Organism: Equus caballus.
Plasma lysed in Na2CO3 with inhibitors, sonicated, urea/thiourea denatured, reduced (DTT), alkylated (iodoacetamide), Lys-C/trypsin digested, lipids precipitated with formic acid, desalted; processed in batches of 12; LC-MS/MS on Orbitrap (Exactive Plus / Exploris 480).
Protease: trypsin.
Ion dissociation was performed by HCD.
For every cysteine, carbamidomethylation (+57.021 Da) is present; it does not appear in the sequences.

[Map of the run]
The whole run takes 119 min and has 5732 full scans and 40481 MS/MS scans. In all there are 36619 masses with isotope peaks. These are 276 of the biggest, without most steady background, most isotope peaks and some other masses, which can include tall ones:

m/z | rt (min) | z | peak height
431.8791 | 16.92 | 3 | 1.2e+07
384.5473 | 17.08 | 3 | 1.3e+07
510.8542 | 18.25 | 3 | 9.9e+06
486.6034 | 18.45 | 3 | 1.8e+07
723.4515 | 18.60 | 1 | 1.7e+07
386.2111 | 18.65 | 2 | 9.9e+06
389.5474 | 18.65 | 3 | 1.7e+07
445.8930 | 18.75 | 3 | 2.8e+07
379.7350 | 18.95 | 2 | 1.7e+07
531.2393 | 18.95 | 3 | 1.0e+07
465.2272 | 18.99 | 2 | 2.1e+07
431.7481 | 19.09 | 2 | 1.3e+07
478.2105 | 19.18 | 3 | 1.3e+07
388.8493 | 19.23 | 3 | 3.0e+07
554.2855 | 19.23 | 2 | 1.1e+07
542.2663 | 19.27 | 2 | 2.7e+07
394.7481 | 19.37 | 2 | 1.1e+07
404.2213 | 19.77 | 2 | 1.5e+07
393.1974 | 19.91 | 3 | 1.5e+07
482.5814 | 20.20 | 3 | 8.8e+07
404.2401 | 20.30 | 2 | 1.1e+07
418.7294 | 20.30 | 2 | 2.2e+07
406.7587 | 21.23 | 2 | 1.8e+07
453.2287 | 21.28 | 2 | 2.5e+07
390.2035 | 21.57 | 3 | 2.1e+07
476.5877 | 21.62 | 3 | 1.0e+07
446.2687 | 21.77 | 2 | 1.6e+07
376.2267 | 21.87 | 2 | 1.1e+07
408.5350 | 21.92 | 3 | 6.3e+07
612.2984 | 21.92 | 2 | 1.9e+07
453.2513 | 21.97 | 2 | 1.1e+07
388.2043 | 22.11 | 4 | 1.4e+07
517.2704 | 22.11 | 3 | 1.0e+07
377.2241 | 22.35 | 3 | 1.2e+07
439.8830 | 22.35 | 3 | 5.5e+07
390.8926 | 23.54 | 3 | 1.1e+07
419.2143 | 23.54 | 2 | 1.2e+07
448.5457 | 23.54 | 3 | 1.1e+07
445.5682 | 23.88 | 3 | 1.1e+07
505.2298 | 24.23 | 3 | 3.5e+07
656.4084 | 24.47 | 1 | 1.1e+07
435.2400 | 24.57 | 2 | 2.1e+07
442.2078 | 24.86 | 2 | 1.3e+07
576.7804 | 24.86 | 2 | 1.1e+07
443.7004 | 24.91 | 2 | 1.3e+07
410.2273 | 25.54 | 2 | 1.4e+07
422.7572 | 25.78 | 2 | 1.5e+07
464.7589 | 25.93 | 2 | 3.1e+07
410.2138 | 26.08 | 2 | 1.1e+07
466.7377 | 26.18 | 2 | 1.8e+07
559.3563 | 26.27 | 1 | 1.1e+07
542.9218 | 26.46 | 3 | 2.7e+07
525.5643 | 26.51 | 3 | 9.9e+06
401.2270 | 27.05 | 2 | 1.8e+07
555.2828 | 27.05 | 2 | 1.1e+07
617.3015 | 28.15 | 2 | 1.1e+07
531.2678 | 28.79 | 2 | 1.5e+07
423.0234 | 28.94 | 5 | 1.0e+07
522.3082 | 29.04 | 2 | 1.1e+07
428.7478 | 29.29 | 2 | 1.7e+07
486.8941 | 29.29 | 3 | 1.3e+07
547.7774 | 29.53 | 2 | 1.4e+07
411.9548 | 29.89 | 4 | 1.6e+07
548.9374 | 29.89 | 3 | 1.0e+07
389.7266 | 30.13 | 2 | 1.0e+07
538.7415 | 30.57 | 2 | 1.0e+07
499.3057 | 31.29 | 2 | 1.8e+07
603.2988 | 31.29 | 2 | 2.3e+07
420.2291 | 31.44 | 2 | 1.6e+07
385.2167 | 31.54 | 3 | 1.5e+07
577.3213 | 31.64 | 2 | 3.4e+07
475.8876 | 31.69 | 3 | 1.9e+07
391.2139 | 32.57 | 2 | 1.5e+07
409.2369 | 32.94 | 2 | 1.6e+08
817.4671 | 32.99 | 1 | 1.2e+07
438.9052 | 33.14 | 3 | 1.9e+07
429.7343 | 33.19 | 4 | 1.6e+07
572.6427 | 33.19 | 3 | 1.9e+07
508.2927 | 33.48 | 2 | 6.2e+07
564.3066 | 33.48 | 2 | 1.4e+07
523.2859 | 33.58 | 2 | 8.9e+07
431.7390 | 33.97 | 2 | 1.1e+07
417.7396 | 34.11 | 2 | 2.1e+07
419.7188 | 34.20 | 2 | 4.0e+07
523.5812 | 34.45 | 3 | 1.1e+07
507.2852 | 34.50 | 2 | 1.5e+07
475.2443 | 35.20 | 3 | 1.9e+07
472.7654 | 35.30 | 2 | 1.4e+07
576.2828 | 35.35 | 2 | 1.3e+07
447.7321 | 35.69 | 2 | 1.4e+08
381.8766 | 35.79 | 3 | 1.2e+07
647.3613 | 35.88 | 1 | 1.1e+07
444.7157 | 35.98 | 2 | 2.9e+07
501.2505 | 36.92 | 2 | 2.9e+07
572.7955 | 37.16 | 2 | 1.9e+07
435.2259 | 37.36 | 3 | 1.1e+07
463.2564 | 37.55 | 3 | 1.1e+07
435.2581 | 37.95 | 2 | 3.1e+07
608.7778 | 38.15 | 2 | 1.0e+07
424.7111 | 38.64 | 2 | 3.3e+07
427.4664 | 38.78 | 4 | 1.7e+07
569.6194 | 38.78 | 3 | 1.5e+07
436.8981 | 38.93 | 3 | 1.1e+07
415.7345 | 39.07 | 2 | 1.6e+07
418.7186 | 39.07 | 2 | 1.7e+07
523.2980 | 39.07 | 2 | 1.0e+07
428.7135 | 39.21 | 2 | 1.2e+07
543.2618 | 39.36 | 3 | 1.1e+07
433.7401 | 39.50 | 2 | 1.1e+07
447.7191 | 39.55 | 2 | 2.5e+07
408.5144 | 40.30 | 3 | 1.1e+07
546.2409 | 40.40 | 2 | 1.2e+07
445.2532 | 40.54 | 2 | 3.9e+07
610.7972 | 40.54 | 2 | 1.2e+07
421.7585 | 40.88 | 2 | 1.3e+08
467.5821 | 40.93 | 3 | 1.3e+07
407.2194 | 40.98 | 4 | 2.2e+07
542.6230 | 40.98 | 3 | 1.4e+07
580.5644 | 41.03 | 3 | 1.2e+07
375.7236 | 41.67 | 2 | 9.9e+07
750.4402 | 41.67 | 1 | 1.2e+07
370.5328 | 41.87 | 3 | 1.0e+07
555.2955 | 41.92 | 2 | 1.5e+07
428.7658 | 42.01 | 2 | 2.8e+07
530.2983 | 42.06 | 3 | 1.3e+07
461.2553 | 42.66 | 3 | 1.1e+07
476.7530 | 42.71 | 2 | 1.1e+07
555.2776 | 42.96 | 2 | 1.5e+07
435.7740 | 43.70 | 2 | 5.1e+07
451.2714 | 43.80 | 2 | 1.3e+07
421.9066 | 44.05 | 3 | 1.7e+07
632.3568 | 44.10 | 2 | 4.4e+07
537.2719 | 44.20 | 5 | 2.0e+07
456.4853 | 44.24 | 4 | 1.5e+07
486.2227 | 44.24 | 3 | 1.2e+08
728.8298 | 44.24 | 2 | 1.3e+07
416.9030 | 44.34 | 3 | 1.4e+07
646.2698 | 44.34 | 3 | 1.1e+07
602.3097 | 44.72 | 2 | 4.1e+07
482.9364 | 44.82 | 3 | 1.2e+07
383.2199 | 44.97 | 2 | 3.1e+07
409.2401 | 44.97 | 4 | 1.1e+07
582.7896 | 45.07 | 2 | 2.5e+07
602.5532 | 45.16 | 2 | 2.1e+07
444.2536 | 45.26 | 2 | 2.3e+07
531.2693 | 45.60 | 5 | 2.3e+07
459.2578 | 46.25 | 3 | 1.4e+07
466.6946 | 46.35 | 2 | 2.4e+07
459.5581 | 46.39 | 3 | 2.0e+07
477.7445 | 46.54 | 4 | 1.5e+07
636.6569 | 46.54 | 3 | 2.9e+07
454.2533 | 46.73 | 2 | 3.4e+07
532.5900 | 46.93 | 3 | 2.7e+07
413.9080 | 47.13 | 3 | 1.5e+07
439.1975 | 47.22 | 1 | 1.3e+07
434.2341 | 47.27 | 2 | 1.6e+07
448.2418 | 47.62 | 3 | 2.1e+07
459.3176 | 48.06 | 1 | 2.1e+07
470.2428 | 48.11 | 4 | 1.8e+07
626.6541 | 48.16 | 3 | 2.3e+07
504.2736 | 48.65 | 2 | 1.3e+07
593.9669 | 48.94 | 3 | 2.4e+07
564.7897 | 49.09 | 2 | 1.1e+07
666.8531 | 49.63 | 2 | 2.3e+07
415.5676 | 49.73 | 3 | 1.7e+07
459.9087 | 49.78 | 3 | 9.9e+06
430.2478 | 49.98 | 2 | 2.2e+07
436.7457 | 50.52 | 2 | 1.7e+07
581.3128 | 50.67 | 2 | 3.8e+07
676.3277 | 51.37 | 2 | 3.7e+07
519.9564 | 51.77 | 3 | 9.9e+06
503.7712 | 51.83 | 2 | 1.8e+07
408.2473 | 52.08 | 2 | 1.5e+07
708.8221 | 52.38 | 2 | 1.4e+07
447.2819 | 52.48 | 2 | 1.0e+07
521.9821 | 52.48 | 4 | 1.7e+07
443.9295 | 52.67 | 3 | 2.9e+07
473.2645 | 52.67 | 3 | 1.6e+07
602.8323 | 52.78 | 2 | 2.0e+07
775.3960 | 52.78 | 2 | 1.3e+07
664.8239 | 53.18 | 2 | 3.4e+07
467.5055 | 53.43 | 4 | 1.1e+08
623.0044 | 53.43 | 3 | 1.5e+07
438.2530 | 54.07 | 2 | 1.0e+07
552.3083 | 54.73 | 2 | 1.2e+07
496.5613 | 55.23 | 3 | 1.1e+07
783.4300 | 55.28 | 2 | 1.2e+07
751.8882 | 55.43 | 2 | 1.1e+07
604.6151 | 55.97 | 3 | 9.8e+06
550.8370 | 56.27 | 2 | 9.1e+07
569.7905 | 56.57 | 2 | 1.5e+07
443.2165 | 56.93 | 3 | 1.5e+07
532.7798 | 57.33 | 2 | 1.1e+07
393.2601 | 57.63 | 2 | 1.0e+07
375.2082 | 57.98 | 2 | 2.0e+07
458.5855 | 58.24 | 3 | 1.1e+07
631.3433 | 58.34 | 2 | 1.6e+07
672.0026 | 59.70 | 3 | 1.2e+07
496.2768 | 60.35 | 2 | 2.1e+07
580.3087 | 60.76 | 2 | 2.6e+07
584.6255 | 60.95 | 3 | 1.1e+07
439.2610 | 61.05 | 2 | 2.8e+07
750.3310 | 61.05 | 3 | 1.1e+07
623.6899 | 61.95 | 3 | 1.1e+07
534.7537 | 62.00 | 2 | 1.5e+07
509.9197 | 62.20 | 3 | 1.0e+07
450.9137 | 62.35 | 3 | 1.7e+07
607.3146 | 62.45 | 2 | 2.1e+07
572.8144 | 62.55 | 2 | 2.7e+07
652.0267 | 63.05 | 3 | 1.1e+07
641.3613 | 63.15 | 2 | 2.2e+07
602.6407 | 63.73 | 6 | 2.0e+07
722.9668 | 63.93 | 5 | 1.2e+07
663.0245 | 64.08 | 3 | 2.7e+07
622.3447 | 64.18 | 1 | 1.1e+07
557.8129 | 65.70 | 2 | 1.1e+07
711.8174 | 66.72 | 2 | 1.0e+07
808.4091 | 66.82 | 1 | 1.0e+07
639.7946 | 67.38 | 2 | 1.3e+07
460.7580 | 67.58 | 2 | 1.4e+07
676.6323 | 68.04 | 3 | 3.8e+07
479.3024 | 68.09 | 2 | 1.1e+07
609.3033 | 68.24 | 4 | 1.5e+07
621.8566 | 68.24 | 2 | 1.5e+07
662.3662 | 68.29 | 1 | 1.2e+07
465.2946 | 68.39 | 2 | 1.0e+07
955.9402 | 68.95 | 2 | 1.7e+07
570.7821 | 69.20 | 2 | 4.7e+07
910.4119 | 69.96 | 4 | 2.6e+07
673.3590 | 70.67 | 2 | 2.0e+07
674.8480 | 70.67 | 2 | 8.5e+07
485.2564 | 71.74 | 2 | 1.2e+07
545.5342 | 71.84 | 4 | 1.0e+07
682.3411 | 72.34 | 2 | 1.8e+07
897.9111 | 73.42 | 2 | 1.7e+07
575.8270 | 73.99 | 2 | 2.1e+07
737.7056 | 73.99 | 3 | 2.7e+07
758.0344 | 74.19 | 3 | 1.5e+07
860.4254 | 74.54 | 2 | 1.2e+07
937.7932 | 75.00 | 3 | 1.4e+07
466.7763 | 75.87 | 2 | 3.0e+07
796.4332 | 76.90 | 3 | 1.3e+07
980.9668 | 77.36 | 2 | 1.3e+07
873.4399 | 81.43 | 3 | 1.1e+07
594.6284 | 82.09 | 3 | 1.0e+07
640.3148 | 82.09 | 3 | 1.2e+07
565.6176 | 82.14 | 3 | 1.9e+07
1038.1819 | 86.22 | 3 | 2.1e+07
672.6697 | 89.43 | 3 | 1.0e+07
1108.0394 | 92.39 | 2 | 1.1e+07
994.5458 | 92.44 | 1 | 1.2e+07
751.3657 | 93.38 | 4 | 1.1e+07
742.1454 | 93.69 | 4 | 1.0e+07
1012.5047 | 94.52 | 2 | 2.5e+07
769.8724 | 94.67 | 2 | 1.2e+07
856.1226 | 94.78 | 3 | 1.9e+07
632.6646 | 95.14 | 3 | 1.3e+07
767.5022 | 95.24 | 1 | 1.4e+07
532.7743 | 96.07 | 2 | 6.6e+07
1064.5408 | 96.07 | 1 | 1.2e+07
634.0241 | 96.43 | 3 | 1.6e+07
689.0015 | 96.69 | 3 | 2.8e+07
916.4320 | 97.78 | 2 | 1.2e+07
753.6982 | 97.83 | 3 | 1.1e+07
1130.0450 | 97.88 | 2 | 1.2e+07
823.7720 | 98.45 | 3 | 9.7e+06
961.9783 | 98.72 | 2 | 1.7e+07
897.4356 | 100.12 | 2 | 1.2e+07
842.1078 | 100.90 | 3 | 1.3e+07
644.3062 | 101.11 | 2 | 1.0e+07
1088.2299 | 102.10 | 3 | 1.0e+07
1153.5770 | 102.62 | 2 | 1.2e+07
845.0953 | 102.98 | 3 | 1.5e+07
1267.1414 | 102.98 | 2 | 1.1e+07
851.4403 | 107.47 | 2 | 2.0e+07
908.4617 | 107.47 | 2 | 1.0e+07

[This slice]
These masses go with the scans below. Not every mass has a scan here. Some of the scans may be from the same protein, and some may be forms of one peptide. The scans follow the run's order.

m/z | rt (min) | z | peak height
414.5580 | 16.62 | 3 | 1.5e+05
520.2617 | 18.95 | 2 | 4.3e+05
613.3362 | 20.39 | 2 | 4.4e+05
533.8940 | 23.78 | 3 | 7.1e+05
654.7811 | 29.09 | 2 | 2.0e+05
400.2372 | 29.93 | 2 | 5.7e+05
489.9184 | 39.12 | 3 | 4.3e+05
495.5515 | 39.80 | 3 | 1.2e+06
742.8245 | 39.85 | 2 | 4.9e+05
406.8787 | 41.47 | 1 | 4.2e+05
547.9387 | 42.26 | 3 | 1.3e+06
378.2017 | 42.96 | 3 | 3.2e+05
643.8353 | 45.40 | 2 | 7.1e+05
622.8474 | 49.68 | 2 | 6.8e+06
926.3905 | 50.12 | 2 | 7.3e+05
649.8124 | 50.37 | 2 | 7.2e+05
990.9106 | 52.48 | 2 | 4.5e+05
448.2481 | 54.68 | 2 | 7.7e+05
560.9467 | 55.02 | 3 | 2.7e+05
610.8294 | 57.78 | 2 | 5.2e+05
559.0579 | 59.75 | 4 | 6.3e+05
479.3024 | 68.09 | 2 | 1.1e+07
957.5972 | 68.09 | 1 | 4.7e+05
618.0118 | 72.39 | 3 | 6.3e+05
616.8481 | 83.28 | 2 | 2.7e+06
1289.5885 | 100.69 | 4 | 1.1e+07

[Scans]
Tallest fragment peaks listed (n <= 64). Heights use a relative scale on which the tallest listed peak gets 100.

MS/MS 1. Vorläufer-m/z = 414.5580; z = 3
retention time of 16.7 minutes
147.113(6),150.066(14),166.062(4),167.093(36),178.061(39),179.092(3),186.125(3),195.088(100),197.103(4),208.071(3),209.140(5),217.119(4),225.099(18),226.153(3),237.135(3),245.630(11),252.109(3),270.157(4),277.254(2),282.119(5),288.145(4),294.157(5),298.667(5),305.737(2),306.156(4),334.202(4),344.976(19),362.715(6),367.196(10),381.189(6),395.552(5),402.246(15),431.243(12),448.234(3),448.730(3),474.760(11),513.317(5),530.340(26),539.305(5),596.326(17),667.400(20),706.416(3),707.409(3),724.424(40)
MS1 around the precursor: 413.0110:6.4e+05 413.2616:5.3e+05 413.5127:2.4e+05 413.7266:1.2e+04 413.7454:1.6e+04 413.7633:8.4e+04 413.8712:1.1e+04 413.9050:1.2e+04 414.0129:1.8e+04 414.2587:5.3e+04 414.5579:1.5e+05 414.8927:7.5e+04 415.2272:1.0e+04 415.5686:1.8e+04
Peaks accounted for: y1 +K (147.113) | y5 (530.340) | y6 +H (667.400) | y6++ (334.202) | y7 +G (724.424) | y7++ (362.715) | y8++ +H (431.243) | y9++ +S (474.760) | y11+++ +HV (395.552) | b2 +GH (195.088) | b3 +V (294.157) | b4 +S (381.189) | y2-H2O (186.125) | y5-NH3 (513.317) | a2 (167.093) | internal-SH-CO (197.103) | internal-HV-CO (209.140) | internal-SH (225.099) | internal-HV (237.135) | internal-GHG (252.109) | internal-SHG (282.119)
Call: GHVSHGHGRIGK [0.99]
Protein: Large ribosomal subunit protein uL15 (RPL27A, A0A9L0TH67)

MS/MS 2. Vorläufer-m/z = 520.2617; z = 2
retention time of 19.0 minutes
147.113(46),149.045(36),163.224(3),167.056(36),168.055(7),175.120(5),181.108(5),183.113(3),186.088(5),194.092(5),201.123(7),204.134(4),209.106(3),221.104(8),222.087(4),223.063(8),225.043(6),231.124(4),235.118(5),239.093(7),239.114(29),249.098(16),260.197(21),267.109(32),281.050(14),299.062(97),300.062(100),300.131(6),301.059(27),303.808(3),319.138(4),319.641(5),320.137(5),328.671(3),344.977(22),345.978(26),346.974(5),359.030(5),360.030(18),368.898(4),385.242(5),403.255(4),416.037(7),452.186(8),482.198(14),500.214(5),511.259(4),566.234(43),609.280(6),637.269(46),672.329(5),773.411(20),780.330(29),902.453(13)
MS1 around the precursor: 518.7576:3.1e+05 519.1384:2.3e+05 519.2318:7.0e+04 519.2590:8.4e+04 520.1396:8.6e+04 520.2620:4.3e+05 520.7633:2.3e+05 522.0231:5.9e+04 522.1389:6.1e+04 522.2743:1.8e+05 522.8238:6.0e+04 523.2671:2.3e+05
Peaks accounted for: nothing assigned
Call: not identified

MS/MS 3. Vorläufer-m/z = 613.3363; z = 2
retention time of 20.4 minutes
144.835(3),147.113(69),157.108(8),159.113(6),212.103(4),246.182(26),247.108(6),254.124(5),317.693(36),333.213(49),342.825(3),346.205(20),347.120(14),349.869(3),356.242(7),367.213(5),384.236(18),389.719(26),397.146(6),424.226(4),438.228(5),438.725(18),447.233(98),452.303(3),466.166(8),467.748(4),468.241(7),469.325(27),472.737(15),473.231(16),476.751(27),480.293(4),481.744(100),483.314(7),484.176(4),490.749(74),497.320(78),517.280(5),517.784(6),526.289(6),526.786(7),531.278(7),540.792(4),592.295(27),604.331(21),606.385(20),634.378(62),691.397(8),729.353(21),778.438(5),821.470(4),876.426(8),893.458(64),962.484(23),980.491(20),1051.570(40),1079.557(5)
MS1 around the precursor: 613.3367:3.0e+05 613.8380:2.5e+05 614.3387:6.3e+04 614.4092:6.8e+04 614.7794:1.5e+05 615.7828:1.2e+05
Peaks accounted for: nothing assigned
Call: unknown

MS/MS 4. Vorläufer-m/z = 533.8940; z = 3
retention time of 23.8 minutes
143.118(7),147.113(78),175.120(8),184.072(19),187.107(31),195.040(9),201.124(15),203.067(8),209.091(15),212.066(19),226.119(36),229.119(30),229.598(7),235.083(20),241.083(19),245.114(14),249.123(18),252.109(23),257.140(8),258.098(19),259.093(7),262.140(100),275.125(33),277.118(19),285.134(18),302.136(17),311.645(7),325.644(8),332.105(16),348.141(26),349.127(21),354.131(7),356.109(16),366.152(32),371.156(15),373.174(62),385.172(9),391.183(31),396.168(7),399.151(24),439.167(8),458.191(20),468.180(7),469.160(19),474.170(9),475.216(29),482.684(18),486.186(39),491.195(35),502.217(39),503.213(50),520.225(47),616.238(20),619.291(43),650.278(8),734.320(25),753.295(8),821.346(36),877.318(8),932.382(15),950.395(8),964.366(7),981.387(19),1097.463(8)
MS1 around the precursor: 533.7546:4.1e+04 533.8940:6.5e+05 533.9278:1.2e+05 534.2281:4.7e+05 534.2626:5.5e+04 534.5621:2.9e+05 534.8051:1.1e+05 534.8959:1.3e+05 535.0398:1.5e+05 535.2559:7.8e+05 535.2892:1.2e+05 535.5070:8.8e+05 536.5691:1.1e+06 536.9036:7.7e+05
Peaks accounted for: y1 +K (147.113) | y2 +D (262.140) | y3 +E (391.183) | y4 +E (520.225) | y5 +V (619.291) | y6 +D (734.320) | y7 +S (821.346) | y8 +E (950.395) | y9 +F (1097.463) | b3 +NNH (366.152) | b4 +H (503.213) | b4++ (252.109) | b5 +F (650.278) | b5++ (325.644) | b8 +ESD (981.387) | b8++ (491.195) | y2-NH3 (245.114) | y3-H2O (373.174) | y4-H2O (502.217) | y8-H2O (932.382) | b2-NH3 (212.066) | b3-H2O (348.141) | b3-NH3 (349.127) | b4-NH3 (486.186) | b8-NH3++ (482.684) | a4 (475.216) | internal-VE-CO (201.124) | internal-SD (203.067) | internal-VE (229.119) | internal-EE-H2O (241.083) | internal-FE-CO (249.123) | internal-HF-CO (257.140) | internal-EE (259.093) | internal-HH (275.125) | internal-FE (277.118) | internal-HF (285.134) | internal-SDV (302.136)
Call: NNHHFESDVEEDK [0.99]
Protein: folate gamma-glutamyl hydrolase (GGH, A0A5F5PEV8)

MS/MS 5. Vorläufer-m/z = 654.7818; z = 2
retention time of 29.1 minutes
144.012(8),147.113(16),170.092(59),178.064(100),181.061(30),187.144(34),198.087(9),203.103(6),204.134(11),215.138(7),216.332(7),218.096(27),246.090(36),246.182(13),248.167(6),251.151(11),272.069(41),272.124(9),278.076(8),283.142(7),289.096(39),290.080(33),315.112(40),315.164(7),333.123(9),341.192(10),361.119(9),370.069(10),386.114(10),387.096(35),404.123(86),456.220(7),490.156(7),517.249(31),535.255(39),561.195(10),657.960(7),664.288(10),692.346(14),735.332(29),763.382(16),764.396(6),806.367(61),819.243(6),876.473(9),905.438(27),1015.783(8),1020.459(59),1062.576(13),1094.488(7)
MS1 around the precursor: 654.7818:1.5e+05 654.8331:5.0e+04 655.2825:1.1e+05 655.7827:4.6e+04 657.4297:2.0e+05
Peaks accounted for: y1 +K (147.113) | y2 +V (246.182) | y4 +CE (535.255) | y5 +E (664.288) | y6 +A (735.332) | y7 +A (806.367) | y8 +V (905.438) | y9 +D (1020.459) | b2 +CQ (289.096) | b3 +D (404.123) | y4-H2O (517.249) | b2-NH3 (272.069) | b3-H2O (386.114) | b3-NH3 (387.096) | internal-AAE (272.124) | internal-EC (290.080) | internal-AEC (361.119) | internal-AECE (490.156)
Call: CQDVAAECEVK [0.99]
Protein: Thioredoxin (TXN, O97508)

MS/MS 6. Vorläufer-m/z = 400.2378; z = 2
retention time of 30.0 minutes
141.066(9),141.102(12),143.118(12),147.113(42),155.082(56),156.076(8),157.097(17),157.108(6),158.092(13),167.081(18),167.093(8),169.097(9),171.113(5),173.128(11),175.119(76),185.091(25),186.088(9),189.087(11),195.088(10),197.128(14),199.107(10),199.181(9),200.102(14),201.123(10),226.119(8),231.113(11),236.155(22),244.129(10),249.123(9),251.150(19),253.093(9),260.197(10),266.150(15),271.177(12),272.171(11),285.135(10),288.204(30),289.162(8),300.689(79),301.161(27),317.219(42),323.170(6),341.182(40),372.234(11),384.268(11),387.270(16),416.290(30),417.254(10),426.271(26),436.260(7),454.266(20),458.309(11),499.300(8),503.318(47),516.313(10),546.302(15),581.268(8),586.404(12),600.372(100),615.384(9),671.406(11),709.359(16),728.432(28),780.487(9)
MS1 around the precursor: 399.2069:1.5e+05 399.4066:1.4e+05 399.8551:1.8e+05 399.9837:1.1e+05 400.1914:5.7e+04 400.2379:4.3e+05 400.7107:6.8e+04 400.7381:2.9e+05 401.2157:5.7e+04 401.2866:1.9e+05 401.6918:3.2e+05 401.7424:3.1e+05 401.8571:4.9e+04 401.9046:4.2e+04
Peaks accounted for: y1 +K (147.113) | y2 +I (260.197) | y3 +G (317.219) | y4 +V (416.290) | y5 +S (503.318) | y6 +P (600.372) | y6++ (300.689) | y7 +A (671.406) | y8 +G (728.432) | b3 +AGA (200.102) | internal-GAP (226.119) | internal-SVG (244.129) | internal-PSVG (341.182) | internal-PSVGI (454.266)
Call: AGAPSVGIK [0.99]
Protein: Proteasome subunit alpha type (PSMA2, F6TCI4)

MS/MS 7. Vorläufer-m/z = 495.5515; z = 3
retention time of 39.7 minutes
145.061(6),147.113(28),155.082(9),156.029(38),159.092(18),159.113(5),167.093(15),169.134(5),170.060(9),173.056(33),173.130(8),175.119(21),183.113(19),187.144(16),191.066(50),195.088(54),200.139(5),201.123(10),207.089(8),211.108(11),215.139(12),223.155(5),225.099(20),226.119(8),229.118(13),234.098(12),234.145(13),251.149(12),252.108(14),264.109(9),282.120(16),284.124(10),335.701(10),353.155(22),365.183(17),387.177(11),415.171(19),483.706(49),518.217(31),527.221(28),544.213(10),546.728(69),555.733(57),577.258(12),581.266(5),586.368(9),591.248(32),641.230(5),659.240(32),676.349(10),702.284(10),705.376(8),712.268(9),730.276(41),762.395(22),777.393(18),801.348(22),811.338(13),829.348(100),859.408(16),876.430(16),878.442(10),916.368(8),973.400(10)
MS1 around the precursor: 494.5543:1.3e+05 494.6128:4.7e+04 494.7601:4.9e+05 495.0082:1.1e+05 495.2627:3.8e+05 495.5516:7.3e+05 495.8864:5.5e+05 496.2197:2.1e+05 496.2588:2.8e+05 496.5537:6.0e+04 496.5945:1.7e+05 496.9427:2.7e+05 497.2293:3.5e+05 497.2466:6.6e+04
Peaks accounted for: y2 +DG (191.066) | b2 +HG (195.088) | b3 +G (252.108) | b4 +Y (415.171) | b5 +E (544.213) | b6 +D (659.240) | b7 +A (730.276) | b8 +V (829.348) | b9++ +H (483.706) | b10++ +S (527.221) | b11++ +G (555.733) | b12++ +A (591.248) | y2-H2O (173.056) | b3-H2O (234.098) | b6-H2O (641.230) | b7-H2O (712.268) | b8-H2O (811.338) | b10-H2O++ (518.217) | b11-H2O++ (546.728) | a2 (167.093) | a4 (387.177) | a7 (702.284) | a8 (801.348) | internal-SG (145.061) | internal-LD-CO (201.123) | internal-HS-H2O (207.089) | internal-HS (225.099) | internal-LD (229.118) | internal-HSG-H2O (264.109) | internal-HSG (282.120) | internal-HSGA (353.155)
Call: HGGYEDAVHSGALDG [0.99]
Protein: T-complex protein 1 subunit alpha (TCP1, A0A3Q2HLJ5)

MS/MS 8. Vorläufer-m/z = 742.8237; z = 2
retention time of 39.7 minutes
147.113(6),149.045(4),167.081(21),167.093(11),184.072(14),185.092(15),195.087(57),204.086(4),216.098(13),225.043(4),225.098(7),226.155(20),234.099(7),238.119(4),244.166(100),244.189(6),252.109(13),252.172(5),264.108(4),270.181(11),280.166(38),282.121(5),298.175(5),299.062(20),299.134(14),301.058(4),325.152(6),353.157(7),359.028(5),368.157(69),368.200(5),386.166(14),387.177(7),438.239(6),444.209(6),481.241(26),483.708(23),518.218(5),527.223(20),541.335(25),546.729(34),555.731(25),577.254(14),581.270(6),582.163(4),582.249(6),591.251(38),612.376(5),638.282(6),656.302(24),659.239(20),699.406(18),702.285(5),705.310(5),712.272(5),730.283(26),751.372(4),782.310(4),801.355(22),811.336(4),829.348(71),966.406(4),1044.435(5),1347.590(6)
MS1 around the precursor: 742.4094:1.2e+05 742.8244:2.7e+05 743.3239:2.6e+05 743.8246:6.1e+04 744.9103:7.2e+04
The same neutral mass as scan 7, in a different charge state and at about the same time. Recurring here: that scan's b3, b6, b7, b8, b9++, b10++, b11++ and b12++.
Peaks accounted for: y7 (656.302) | y14 (1347.590) | b2 +HG (195.087) | b3 +G (252.109) | b6 +YED (659.239) | b7 +A (730.283) | b8 +V (829.348) | b9 +H (966.406) | b9++ (483.708) | b10++ +S (527.223) | b11++ +G (555.731) | b12++ +A (591.251) | b14++ +LD (705.310) | y7-H2O (638.282) | b3-H2O (234.099) | b7-H2O (712.272) | b8-H2O (811.336) | b10-H2O++ (518.218) | b11-H2O++ (546.729) | b12-H2O++ (582.249) | a2 (167.093) | a7 (702.285) | a8 (801.355) | internal-SGA (216.098) | internal-HS (225.098) | internal-HSG-H2O (264.108) | internal-HSG (282.121) | internal-HSGA (353.157)
Call: HGGYEDAVHSGALDG [0.99]
Protein: T-complex protein 1 subunit alpha (TCP1, A0A3Q2HLJ5)

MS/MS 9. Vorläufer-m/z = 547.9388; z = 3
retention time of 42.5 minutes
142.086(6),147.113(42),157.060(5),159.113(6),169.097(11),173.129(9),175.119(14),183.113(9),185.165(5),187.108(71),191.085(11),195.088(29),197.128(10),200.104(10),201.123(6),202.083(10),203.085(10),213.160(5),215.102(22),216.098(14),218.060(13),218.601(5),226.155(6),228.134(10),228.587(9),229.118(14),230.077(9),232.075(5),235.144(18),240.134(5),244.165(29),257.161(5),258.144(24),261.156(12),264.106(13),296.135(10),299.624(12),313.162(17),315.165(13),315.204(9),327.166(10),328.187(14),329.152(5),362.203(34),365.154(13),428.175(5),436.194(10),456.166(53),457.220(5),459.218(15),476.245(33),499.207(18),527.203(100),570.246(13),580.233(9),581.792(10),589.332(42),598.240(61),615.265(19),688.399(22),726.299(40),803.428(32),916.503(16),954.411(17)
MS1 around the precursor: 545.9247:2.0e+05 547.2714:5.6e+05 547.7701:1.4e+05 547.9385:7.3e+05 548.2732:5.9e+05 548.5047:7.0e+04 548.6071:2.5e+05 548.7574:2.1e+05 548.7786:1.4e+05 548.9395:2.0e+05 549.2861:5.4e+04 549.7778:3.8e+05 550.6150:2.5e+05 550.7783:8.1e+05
Peaks accounted for: y1 +K (147.113) | y3 +SQ (362.203) | y4 +N (476.245) | y5 +L (589.332) | y6 +V (688.399) | y7 +D (803.428) | y8 +L (916.503) | b2 +HG (195.088) | b3 +T (296.135) | b4 +C (456.166) | b4++ (228.587) | b5 +A (527.203) | b5++ (264.106) | b6 +A (598.240) | b6++ (299.624) | b7 +Q (726.299) | b9 +LD (954.411) | y2-H2O (257.161) | y2-NH3 (258.144) | y4-NH3 (459.218) | b6-H2O (580.233) | a4 (428.175) | a5 (499.207) | a6 (570.246) | internal-VL-CO (185.165) | internal-DV-CO (187.108) | internal-AQ (200.104) | internal-LD-CO (201.123) | internal-NS (202.083) | internal-VL (213.160) | internal-DV (215.102) | internal-SQ (216.098) | internal-LN (228.134) | internal-LD (229.118) | internal-CA (232.075) | internal-LNS (315.165) | internal-LDV (328.187)
Call: HGTCAAQLDVLNSQK [0.99]
Protein: Ribonuclease T2 (RNASET2, F6XNT7)

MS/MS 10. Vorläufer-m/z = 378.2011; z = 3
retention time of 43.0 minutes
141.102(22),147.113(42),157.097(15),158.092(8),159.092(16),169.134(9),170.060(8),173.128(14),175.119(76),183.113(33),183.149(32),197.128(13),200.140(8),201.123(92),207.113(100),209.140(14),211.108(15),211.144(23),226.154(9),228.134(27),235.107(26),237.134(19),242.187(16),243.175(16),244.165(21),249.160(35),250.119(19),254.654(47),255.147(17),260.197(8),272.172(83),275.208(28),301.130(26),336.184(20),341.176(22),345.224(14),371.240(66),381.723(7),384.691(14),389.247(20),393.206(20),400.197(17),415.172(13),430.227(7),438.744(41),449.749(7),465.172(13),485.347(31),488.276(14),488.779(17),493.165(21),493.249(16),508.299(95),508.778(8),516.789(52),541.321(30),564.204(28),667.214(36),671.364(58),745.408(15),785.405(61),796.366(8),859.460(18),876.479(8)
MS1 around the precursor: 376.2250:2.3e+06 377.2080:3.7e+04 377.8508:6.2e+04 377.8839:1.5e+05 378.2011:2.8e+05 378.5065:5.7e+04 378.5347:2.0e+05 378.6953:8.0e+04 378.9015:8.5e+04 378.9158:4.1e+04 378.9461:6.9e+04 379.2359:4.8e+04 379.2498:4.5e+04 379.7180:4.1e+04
Peaks accounted for: y1 +R (175.119) | y2 +P (272.172) | y3 +V (371.240) | y4 +H (508.299) | y4++ (254.654) | y5 +Y (671.364) | y5++ (336.184) | y6 +N (785.405) | y6++ (393.206) | y7++ +L (449.749) | b2 +AY (235.107) | y1-NH3 (158.092) | y2-NH3 (255.147) | y6-NH3++ (384.691) | a2 (207.113) | internal-VP-CO (169.134) | internal-VP (197.128) | internal-LN-CO (200.140) | internal-HV-CO (209.140) | internal-LN (228.134) | internal-HV (237.134) | internal-YH (301.130) | internal-YHV (400.197) | internal-NYH (415.172)
Call: AYLNYHVPR [0.99]
Protein: glutamine--fructose-6-phosphate transaminase (isomerizing) (GFPT1, A0A9L0SRQ5)

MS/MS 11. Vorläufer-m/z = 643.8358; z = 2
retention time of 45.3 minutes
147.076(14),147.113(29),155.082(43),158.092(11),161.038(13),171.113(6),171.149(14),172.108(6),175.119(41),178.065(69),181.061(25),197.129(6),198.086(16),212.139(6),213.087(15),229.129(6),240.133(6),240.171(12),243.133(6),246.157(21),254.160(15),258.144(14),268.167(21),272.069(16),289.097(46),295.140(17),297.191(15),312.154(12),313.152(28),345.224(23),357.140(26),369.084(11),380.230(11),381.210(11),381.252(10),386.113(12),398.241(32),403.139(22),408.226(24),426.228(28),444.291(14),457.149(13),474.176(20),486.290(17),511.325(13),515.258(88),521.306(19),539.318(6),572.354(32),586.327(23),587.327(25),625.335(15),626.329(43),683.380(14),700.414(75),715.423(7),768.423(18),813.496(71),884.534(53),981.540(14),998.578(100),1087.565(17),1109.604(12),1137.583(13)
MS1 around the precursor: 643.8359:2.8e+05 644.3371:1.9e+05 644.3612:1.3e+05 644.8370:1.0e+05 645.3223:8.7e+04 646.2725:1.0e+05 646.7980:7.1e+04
Peaks accounted for: y1 +R (175.119) | y2 +A (246.157) | y3 +V (345.224) | y4 +V (444.291) | y5 +Q (572.354) | y6 +Q (700.414) | y7 +L (813.496) | y8 +A (884.534) | y9 +N (998.578) | b2 +CQ (289.097) | b3 +N (403.139) | b4 +A (474.176) | y1-NH3 (158.092) | y2-NH3 (229.129) | y6-NH3 (683.380) | y9-NH3 (981.540) | y10-NH3 (1109.604) | b2-NH3 (272.069) | b3-NH3 (386.113) | b4-NH3 (457.149) | internal-VA (171.113) | internal-QVVA (398.241)
Call: CQNALQQVVAR [0.99]
Protein: glutamine--fructose-6-phosphate transaminase (isomerizing) (GFPT1, A0A9L0SRQ5)

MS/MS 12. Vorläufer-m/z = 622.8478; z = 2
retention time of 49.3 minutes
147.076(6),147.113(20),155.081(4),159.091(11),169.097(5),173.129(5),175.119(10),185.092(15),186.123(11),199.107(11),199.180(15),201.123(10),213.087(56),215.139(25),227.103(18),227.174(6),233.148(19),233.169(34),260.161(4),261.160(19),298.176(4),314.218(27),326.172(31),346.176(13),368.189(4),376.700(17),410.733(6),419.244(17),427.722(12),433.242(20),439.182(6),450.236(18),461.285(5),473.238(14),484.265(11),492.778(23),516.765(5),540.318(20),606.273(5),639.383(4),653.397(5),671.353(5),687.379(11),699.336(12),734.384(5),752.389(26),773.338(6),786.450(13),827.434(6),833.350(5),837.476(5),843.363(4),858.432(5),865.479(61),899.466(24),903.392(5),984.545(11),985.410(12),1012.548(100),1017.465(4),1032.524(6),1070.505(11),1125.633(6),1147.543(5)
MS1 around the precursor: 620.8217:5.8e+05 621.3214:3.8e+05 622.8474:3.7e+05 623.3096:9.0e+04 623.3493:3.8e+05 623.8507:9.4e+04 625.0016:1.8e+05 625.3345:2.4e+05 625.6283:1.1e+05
Peaks accounted for: nothing assigned
Call: no peptide assigned

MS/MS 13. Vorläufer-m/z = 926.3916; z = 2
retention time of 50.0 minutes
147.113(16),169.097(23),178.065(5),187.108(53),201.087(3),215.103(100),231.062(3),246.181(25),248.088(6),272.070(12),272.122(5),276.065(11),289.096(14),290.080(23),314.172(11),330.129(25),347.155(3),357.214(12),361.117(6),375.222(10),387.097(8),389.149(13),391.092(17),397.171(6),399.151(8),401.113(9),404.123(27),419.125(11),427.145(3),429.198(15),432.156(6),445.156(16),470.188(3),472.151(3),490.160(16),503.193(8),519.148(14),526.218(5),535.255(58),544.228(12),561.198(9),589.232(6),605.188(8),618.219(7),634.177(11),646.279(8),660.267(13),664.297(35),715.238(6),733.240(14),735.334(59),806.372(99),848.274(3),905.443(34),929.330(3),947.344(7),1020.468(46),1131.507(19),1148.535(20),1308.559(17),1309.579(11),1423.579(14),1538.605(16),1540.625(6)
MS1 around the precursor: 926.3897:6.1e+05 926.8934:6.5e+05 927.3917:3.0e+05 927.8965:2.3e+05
Against scan 5, the neutral mass is about 543.22 Da heavier. The peaks in common include scan 5's y1, y2, y4, y5, y6, y7, y8 and y9. Moved by the same mass: that scan's b3 to 947.344 (b8 here).
Peaks accounted for: y1 +K (147.113) | y2 +V (246.181) | y3 +E (375.222) | y4 +C (535.255) | y5 +E (664.297) | y6 +A (735.334) | y7 +A (806.372) | y8 +V (905.443) | y9 +D (1020.468) | y10 +Q (1148.535) | y11 +C (1308.559) | y12 +D (1423.579) | y13 +D (1538.605) | b2 +VD (215.103) | b3 +V (314.172) | b4 +D (429.198) | b5 +D (544.228) | b8 +CQD (947.344) | y3-H2O (357.214) | y10-NH3 (1131.507) | b5-H2O (526.218) | b8-H2O (929.330) | a2 (187.108) | internal-AE (201.087) | internal-DD (231.062) | internal-EC-H2O (272.070) | internal-AAE (272.122) | internal-DC (276.065) | internal-CQ (289.096) | internal-EC (290.080) | internal-DVD (330.129) | internal-AEC (361.117) | internal-CEV (389.149) | internal-DDC (391.092) | internal-ECE-H2O (401.113) | internal-DCQ (404.123) | internal-ECE (419.125) | internal-AAEC (432.156) | internal-DVDD (445.156) | internal-VDDC (490.160) | internal-CQDV (503.193) | internal-DDCQ (519.148)
Call: VDVDDCQDVAAECEVK [0.99]
Protein: Thioredoxin (TXN, O97508)

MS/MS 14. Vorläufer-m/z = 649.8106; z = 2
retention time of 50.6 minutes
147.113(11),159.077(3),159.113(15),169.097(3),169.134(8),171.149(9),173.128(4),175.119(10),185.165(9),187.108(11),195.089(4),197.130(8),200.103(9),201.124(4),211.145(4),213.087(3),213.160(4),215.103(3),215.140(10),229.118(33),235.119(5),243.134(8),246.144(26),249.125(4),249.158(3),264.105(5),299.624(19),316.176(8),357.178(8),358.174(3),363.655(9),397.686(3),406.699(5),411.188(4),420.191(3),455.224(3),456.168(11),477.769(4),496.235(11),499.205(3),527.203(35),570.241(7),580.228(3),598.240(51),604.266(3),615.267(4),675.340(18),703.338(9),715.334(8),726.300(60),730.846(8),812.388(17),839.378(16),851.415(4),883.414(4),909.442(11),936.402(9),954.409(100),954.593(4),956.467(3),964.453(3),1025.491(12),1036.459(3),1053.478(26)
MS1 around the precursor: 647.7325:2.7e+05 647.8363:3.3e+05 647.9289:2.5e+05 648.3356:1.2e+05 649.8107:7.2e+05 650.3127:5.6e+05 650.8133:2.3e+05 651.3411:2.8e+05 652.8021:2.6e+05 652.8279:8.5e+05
Compared with scan 9, the neutral mass is about 343.19 Da lighter. The peaks in common include scan 9's b2, b4, b5, b6, b6++, b7 and b9. Moved by the same mass: that scan's y5 to 246.144 (y2 here).
Peaks accounted for: y2 +LN (246.144) | b2 +HG (195.089) | b4 +TC (456.168) | b5 +A (527.203) | b6 +A (598.240) | b6++ (299.624) | b7 +Q (726.300) | b7++ (363.655) | b8 +L (839.378) | b8++ (420.191) | b9 +D (954.409) | b10 +V (1053.478) | y2-NH3 (229.118) | b6-H2O (580.228) | b8-H2O++ (411.188) | b9-H2O (936.402) | b10-NH3 (1036.459) | a5 (499.205) | internal-GT (159.077) | internal-VL-CO (185.165) | internal-DV-CO (187.108) | internal-AQ (200.103) | internal-VL (213.160) | internal-DV (215.103) | internal-QLD (357.178)
Call: HGTCAAQLDVLN [0.99]
Protein: Ribonuclease T2 (RNASET2, F6XNT7)

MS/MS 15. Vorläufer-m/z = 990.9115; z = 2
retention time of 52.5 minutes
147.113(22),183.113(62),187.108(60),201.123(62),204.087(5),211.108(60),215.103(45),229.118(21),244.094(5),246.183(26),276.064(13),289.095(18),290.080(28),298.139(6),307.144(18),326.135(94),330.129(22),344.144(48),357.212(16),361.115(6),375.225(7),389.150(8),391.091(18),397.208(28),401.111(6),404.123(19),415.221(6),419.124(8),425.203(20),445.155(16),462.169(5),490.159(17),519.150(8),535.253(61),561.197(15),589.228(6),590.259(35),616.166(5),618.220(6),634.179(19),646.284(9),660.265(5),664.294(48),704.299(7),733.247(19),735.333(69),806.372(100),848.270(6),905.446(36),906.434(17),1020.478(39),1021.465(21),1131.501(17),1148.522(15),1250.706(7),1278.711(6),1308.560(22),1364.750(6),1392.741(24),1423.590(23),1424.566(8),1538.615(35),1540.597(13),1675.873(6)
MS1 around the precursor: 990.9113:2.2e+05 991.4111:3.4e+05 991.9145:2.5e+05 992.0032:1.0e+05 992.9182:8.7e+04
Relative to scan 13, the neutral mass is about 129.04 Da heavier. Recurring here: that scan's y6, y7, y8, y9, y10, y11, y12 and y13. Moved by the same mass: scan 13's b2 to 344.144 (b3 here).
Peaks accounted for: y1 +K (147.113) | y2 +V (246.183) | y3 +E (375.225) | y4 +C (535.253) | y5 +E (664.294) | y6 +A (735.333) | y7 +A (806.372) | y8 +V (905.446) | y9 +D (1020.478) | y10 +Q (1148.522) | y11 +C (1308.560) | y12 +D (1423.590) | y13 +D (1538.615) | b2 +EV (229.118) | b3 +D (344.144) | y3-H2O (357.212) | y5-H2O (646.284) | y10-NH3 (1131.501) | b2-H2O (211.108) | b3-H2O (326.135) | b4-H2O (425.203) | a2 (201.123) | internal-VD-CO (187.108) | internal-VD (215.103) | internal-QD (244.094) | internal-DC (276.064) | internal-CQ (289.095) | internal-EC (290.080) | internal-DVD (330.129) | internal-AEC (361.115) | internal-CEV (389.150) | internal-DDC (391.091) | internal-ECE-H2O (401.111) | internal-DCQ (404.123) | internal-ECE (419.124) | internal-DVDD (445.155) | internal-VDDC (490.159) | internal-DDCQ (519.150)
Call: EVDVDDCQDVAAECEVK [0.99]
Protein: Thioredoxin (TXN, O97508)

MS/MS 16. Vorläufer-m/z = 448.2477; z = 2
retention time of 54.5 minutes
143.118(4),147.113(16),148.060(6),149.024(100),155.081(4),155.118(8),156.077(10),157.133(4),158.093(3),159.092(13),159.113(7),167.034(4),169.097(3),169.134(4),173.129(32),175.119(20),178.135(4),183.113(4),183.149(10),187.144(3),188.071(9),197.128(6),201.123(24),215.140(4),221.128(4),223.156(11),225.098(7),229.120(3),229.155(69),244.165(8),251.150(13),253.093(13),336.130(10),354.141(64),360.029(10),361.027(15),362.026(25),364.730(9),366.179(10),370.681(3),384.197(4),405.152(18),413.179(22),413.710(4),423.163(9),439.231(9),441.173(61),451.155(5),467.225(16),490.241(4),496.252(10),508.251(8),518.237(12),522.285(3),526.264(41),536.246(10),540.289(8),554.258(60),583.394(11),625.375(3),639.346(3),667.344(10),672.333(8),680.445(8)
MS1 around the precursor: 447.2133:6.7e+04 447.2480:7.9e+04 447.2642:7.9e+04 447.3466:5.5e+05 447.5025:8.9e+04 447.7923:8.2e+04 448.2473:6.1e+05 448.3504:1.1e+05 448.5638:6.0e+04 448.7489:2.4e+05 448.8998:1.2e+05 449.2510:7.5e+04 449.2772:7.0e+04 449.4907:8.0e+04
Peaks accounted for: nothing assigned
Call: not identified

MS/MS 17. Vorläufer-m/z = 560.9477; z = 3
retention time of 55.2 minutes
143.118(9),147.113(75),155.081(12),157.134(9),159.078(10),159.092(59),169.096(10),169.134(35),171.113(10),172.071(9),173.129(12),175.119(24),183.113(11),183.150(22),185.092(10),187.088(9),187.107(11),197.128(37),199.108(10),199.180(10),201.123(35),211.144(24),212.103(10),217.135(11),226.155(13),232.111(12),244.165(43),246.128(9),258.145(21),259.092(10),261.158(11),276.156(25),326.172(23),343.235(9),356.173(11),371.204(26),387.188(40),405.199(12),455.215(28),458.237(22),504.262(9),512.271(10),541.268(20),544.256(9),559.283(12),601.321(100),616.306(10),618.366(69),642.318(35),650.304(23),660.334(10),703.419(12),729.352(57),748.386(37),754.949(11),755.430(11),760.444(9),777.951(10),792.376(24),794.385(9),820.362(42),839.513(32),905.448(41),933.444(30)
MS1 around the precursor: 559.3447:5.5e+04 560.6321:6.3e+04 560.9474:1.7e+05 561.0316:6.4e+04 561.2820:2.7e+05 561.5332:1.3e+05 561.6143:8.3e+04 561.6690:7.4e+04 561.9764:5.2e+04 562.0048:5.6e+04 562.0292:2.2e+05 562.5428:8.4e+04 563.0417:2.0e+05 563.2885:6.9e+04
Peaks accounted for: y1 +K (147.113) | y2 +E (276.156) | y3 +E (405.199) | y4 +V (504.262) | y5 +P (601.321) | y6 +F (748.386) | b3 +RVD (371.204) | b4 +S (458.237) | b5 +T (559.283) | b6 +T (660.334) | b7 +C (820.362) | b8 +L (933.444) | y2-H2O (258.145) | y3-H2O (387.188) | b5-H2O (541.268) | b6-H2O (642.318) | a8 (905.448) | internal-PVE (326.172) | internal-PVEE (455.215)
Call: RVDSTTCLFPVEEK [0.99]
Protein: glutamine--fructose-6-phosphate transaminase (isomerizing) (GFPT1, A0A9L0SRQ5)

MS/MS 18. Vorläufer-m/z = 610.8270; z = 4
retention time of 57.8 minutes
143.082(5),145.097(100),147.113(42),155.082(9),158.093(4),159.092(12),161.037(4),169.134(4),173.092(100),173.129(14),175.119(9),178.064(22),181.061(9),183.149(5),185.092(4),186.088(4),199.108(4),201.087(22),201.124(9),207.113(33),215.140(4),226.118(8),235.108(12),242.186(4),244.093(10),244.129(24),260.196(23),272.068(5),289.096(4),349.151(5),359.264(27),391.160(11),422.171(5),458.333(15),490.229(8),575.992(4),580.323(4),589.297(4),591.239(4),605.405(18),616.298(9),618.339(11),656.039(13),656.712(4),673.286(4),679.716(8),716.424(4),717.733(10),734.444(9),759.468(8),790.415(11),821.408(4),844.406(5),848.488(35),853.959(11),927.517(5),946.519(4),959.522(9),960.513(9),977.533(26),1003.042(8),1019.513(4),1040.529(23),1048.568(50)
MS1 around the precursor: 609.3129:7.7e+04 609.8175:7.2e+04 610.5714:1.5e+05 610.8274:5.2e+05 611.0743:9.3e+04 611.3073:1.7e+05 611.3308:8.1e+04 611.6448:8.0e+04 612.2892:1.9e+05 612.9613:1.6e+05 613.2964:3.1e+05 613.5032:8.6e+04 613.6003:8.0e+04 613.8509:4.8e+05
Peaks accounted for: y1 +K (147.113) | y3 +CD (422.171) | y16+++ (618.339) | y17+++ +L (656.039) | y18+++ +A (679.716) | y19+++ +N (717.733) | b2 +CQ (289.096) | y2-H2O (244.129) | b2-NH3 (272.068)
Call: CQNALQQVVARQGRPVVICDK picked at isotope +1 [0.30]
Protein: glutamine--fructose-6-phosphate transaminase (isomerizing) (GFPT1, A0A9L0SRQ5), if the peptide is right

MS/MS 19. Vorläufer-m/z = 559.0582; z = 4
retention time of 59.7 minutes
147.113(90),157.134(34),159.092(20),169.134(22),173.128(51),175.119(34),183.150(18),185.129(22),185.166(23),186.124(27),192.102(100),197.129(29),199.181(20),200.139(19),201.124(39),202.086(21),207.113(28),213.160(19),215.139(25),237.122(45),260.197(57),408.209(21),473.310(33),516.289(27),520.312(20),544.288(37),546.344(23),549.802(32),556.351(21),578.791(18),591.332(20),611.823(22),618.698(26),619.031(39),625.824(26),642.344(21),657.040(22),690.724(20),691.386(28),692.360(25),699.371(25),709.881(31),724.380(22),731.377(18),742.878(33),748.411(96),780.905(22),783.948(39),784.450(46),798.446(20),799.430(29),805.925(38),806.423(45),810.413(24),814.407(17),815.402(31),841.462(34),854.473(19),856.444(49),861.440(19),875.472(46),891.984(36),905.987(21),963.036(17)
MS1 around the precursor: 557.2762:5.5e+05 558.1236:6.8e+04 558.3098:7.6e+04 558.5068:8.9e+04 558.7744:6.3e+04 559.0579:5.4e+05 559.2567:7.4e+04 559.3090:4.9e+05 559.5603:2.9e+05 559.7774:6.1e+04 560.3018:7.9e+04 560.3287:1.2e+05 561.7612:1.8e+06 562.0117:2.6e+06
Peaks accounted for: y1 +K (147.113) | y2 +L (260.197) | y4 +NV (473.310) | y16+++ (618.698) | y17+++ +D (657.040) | y18+++ +T (690.724) | b9++ (544.288) | b10++ +Y (625.824) | b13++ +PVN (780.905) | y14-H2O++ (783.948) | a2 (237.122) | y16+++ M+1 (619.031) | y14-H2O++ M+1 (784.450)
Call: YTDIRGQPRYPVNSINVLK [0.85]
Protein: T-complex protein 1 subunit alpha (TCP1, A0A3Q2HLJ5)

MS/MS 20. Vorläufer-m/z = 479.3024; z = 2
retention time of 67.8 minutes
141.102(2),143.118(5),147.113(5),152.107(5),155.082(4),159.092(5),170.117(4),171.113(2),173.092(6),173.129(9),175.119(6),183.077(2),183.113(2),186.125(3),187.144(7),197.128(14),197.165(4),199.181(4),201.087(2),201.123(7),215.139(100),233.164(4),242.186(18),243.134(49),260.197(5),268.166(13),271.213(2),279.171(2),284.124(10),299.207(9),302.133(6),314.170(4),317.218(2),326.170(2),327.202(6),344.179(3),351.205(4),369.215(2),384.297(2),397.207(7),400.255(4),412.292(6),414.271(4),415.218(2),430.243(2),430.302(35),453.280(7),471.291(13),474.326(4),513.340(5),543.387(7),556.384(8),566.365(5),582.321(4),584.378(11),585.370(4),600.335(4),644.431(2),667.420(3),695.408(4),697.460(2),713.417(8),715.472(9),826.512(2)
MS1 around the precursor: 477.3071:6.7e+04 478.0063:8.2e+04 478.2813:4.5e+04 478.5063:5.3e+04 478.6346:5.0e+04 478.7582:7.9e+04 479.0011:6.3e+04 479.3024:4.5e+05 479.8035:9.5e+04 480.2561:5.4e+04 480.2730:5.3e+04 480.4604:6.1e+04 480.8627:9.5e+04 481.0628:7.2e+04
Peaks accounted for: y4 (430.302) | y5 +I (543.387) | y6 +T (644.431) | y7 +A (715.472) | b2 +LE (243.134) | b3 +A (314.170) | b4 +T (415.218) | b7 +IKG (713.417) | b8 +L (826.512) | y4-H2O (412.292) | y7-H2O (697.460) | b4-H2O (397.207) | b7-H2O (695.408) | a2 (215.139) | internal-GL-CO (143.118) | internal-AT-H2O (155.082) | internal-GL (171.113) | internal-AT (173.092) | internal-EA-H2O (183.077) | internal-KG (186.125) | internal-EA (201.087) | internal-IK (242.186) | internal-EAT-H2O (284.124) | internal-IKG (299.207) | internal-EAT (302.133) | internal-TIKG (400.255) | internal-ATIK (414.271)
Call: LEATIKGLI [0.99]
Protein: Thioredoxin (TXN, O97508)

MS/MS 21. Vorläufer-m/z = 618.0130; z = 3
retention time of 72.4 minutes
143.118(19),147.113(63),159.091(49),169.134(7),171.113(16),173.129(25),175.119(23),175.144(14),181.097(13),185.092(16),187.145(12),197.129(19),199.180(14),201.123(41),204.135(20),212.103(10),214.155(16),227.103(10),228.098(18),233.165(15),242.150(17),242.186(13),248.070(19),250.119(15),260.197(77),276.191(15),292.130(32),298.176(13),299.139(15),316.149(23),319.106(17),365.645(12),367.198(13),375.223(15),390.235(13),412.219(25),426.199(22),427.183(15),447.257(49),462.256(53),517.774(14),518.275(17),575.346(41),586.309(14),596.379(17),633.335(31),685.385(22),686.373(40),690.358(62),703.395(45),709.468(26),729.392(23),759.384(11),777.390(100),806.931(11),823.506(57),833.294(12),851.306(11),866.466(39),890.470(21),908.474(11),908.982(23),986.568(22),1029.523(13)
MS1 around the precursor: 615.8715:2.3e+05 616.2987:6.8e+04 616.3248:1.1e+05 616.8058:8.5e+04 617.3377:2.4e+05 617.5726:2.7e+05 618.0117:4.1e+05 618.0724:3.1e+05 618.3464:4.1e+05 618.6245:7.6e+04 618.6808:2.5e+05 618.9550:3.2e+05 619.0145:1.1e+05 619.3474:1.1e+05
Peaks accounted for: y1 +K (147.113) | y2 +I (260.197) | y3 +D (375.223) | y4 +S (462.256) | y5 +I (575.346) | y6 +Q (703.395) | y7 +Y (866.466) | y8 +Y (1029.523) | b2 +LG (171.113) | b6 (596.379) | b7 +I (709.468) | b8 +N (823.506) | b9 +Y (986.568) | y2-H2O (242.186) | y6-H2O (685.385) | y6-NH3 (686.373) | a2 (143.118) | internal-PSI (298.176) | internal-ISD (316.149) | internal-PSIN (412.219)
Call: LGIKPSINYYQISDIK [0.99]
Protein: Ribonuclease T2 (RNASET2, F6XNT7)

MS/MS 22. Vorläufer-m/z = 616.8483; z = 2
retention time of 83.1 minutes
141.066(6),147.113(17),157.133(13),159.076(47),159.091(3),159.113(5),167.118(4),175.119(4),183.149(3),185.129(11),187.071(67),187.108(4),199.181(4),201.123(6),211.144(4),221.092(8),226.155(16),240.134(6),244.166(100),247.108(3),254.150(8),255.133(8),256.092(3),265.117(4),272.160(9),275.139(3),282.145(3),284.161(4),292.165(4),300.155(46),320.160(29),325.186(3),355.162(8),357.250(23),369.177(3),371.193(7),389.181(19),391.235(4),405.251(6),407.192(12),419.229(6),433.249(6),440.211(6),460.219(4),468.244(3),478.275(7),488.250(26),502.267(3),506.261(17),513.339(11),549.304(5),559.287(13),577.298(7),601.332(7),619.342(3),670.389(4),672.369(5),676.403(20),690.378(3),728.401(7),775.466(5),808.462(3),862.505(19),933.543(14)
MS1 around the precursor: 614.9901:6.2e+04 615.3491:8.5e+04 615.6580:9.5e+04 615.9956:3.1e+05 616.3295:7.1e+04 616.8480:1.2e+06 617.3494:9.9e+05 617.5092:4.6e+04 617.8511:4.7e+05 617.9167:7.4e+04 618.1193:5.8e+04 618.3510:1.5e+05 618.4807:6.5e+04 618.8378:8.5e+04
Peaks accounted for: y1 +K (147.113) | y2 +P (244.166) | y3 +I (357.250) | y5 +GV (513.339) | y6 +Y (676.403) | y7 +V (775.466) | y8 +S (862.505) | y9 +A (933.543) | b2 +DA (187.071) | b3 +L (300.155) | b4 +A (371.193) | y2-H2O (226.155) | b3-H2O (282.145) | b5-H2O (440.211) | a2 (159.076) | a3 (272.160) | internal-AL-CO (157.133) | internal-SV-CO (159.113) | internal-IP-CO (183.149) | internal-AL (185.129) | internal-SV (187.108) | internal-IP (211.144) | internal-YG (221.092) | internal-VYG (320.160) | internal-SVYG (407.192) | internal-VYGV (419.229)
Call: DALASVYGVIPK [0.99]
Protein: Ribonuclease T2 (RNASET2, F6XNT7)

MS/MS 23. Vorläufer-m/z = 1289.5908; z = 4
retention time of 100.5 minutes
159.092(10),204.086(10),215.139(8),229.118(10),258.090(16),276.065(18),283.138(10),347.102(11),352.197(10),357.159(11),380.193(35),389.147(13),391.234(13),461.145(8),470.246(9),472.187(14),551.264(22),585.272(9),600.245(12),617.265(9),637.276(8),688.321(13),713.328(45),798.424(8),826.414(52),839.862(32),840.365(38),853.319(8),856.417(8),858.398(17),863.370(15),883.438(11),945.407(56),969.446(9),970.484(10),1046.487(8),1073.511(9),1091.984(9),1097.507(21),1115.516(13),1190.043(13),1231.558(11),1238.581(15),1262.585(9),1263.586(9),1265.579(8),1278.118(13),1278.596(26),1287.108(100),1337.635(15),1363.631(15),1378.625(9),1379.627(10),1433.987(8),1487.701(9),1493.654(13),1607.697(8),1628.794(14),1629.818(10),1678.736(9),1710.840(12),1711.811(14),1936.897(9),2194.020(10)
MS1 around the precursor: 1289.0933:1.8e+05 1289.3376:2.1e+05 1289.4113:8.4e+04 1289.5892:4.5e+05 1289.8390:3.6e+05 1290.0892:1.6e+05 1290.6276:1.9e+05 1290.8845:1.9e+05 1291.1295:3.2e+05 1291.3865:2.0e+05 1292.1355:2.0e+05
Peaks accounted for: nothing assigned
Call: not identified

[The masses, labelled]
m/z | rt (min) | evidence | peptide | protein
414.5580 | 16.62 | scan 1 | GHVSHGHGRIGK | RPL27A
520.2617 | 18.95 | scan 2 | unassigned | -
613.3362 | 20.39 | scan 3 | unassigned | -
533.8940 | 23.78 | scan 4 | NNHHFESDVEEDK | GGH
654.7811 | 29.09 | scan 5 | CQDVAAECEVK | TXN
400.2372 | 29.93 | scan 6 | AGAPSVGIK | PSMA2
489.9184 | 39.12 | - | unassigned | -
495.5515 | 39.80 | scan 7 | HGGYEDAVHSGALDG | TCP1
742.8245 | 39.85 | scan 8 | HGGYEDAVHSGALDG | TCP1
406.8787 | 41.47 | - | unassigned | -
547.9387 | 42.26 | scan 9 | HGTCAAQLDVLNSQK | RNASET2
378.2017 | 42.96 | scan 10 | AYLNYHVPR | GFPT1
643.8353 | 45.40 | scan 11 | CQNALQQVVAR | GFPT1
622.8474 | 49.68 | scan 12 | unassigned | -
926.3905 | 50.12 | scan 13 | VDVDDCQDVAAECEVK | TXN
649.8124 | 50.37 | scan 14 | HGTCAAQLDVLN | RNASET2
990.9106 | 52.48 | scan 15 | EVDVDDCQDVAAECEVK | TXN
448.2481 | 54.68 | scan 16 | unassigned | -
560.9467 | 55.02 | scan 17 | RVDSTTCLFPVEEK | GFPT1
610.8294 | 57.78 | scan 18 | CQNALQQVVARQGRPVVICDK picked at isotope +1 (only a guess) | GFPT1, if the peptide is right
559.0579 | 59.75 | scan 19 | YTDIRGQPRYPVNSINVLK | TCP1
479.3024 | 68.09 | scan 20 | LEATIKGLI | TXN
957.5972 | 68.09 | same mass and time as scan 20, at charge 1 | LEATIKGLI | TXN
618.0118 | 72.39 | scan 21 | LGIKPSINYYQISDIK | RNASET2
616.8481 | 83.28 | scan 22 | DALASVYGVIPK | RNASET2
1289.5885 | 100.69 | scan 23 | unassigned | -

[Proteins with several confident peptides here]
- Scans 5, 13, 15 and 20: 4 peptides of Thioredoxin (TXN, O97508). These scans cover residues 56-72 and 97-105 of its 105 residues.
- Scans 7, 8 and 19: 2 peptides of T-complex protein 1 subunit alpha (TCP1, A0A3Q2HLJ5). These scans cover residues 188-206 and 549-563 of its 563 residues.
- Scans 9, 14, 21 and 22: 4 peptides of Ribonuclease T2 (RNASET2, F6XNT7). These scans cover residues 76-90 and 112-139 of its 214 residues.
- Scans 10, 11 and 17: 3 peptides of glutamine--fructose-6-phosphate transaminase (isomerizing) (GFPT1, A0A9L0SRQ5). These scans cover residues 29-37, 263-276 and 625-635 of its 704 residues. Scan 18 may belong here too.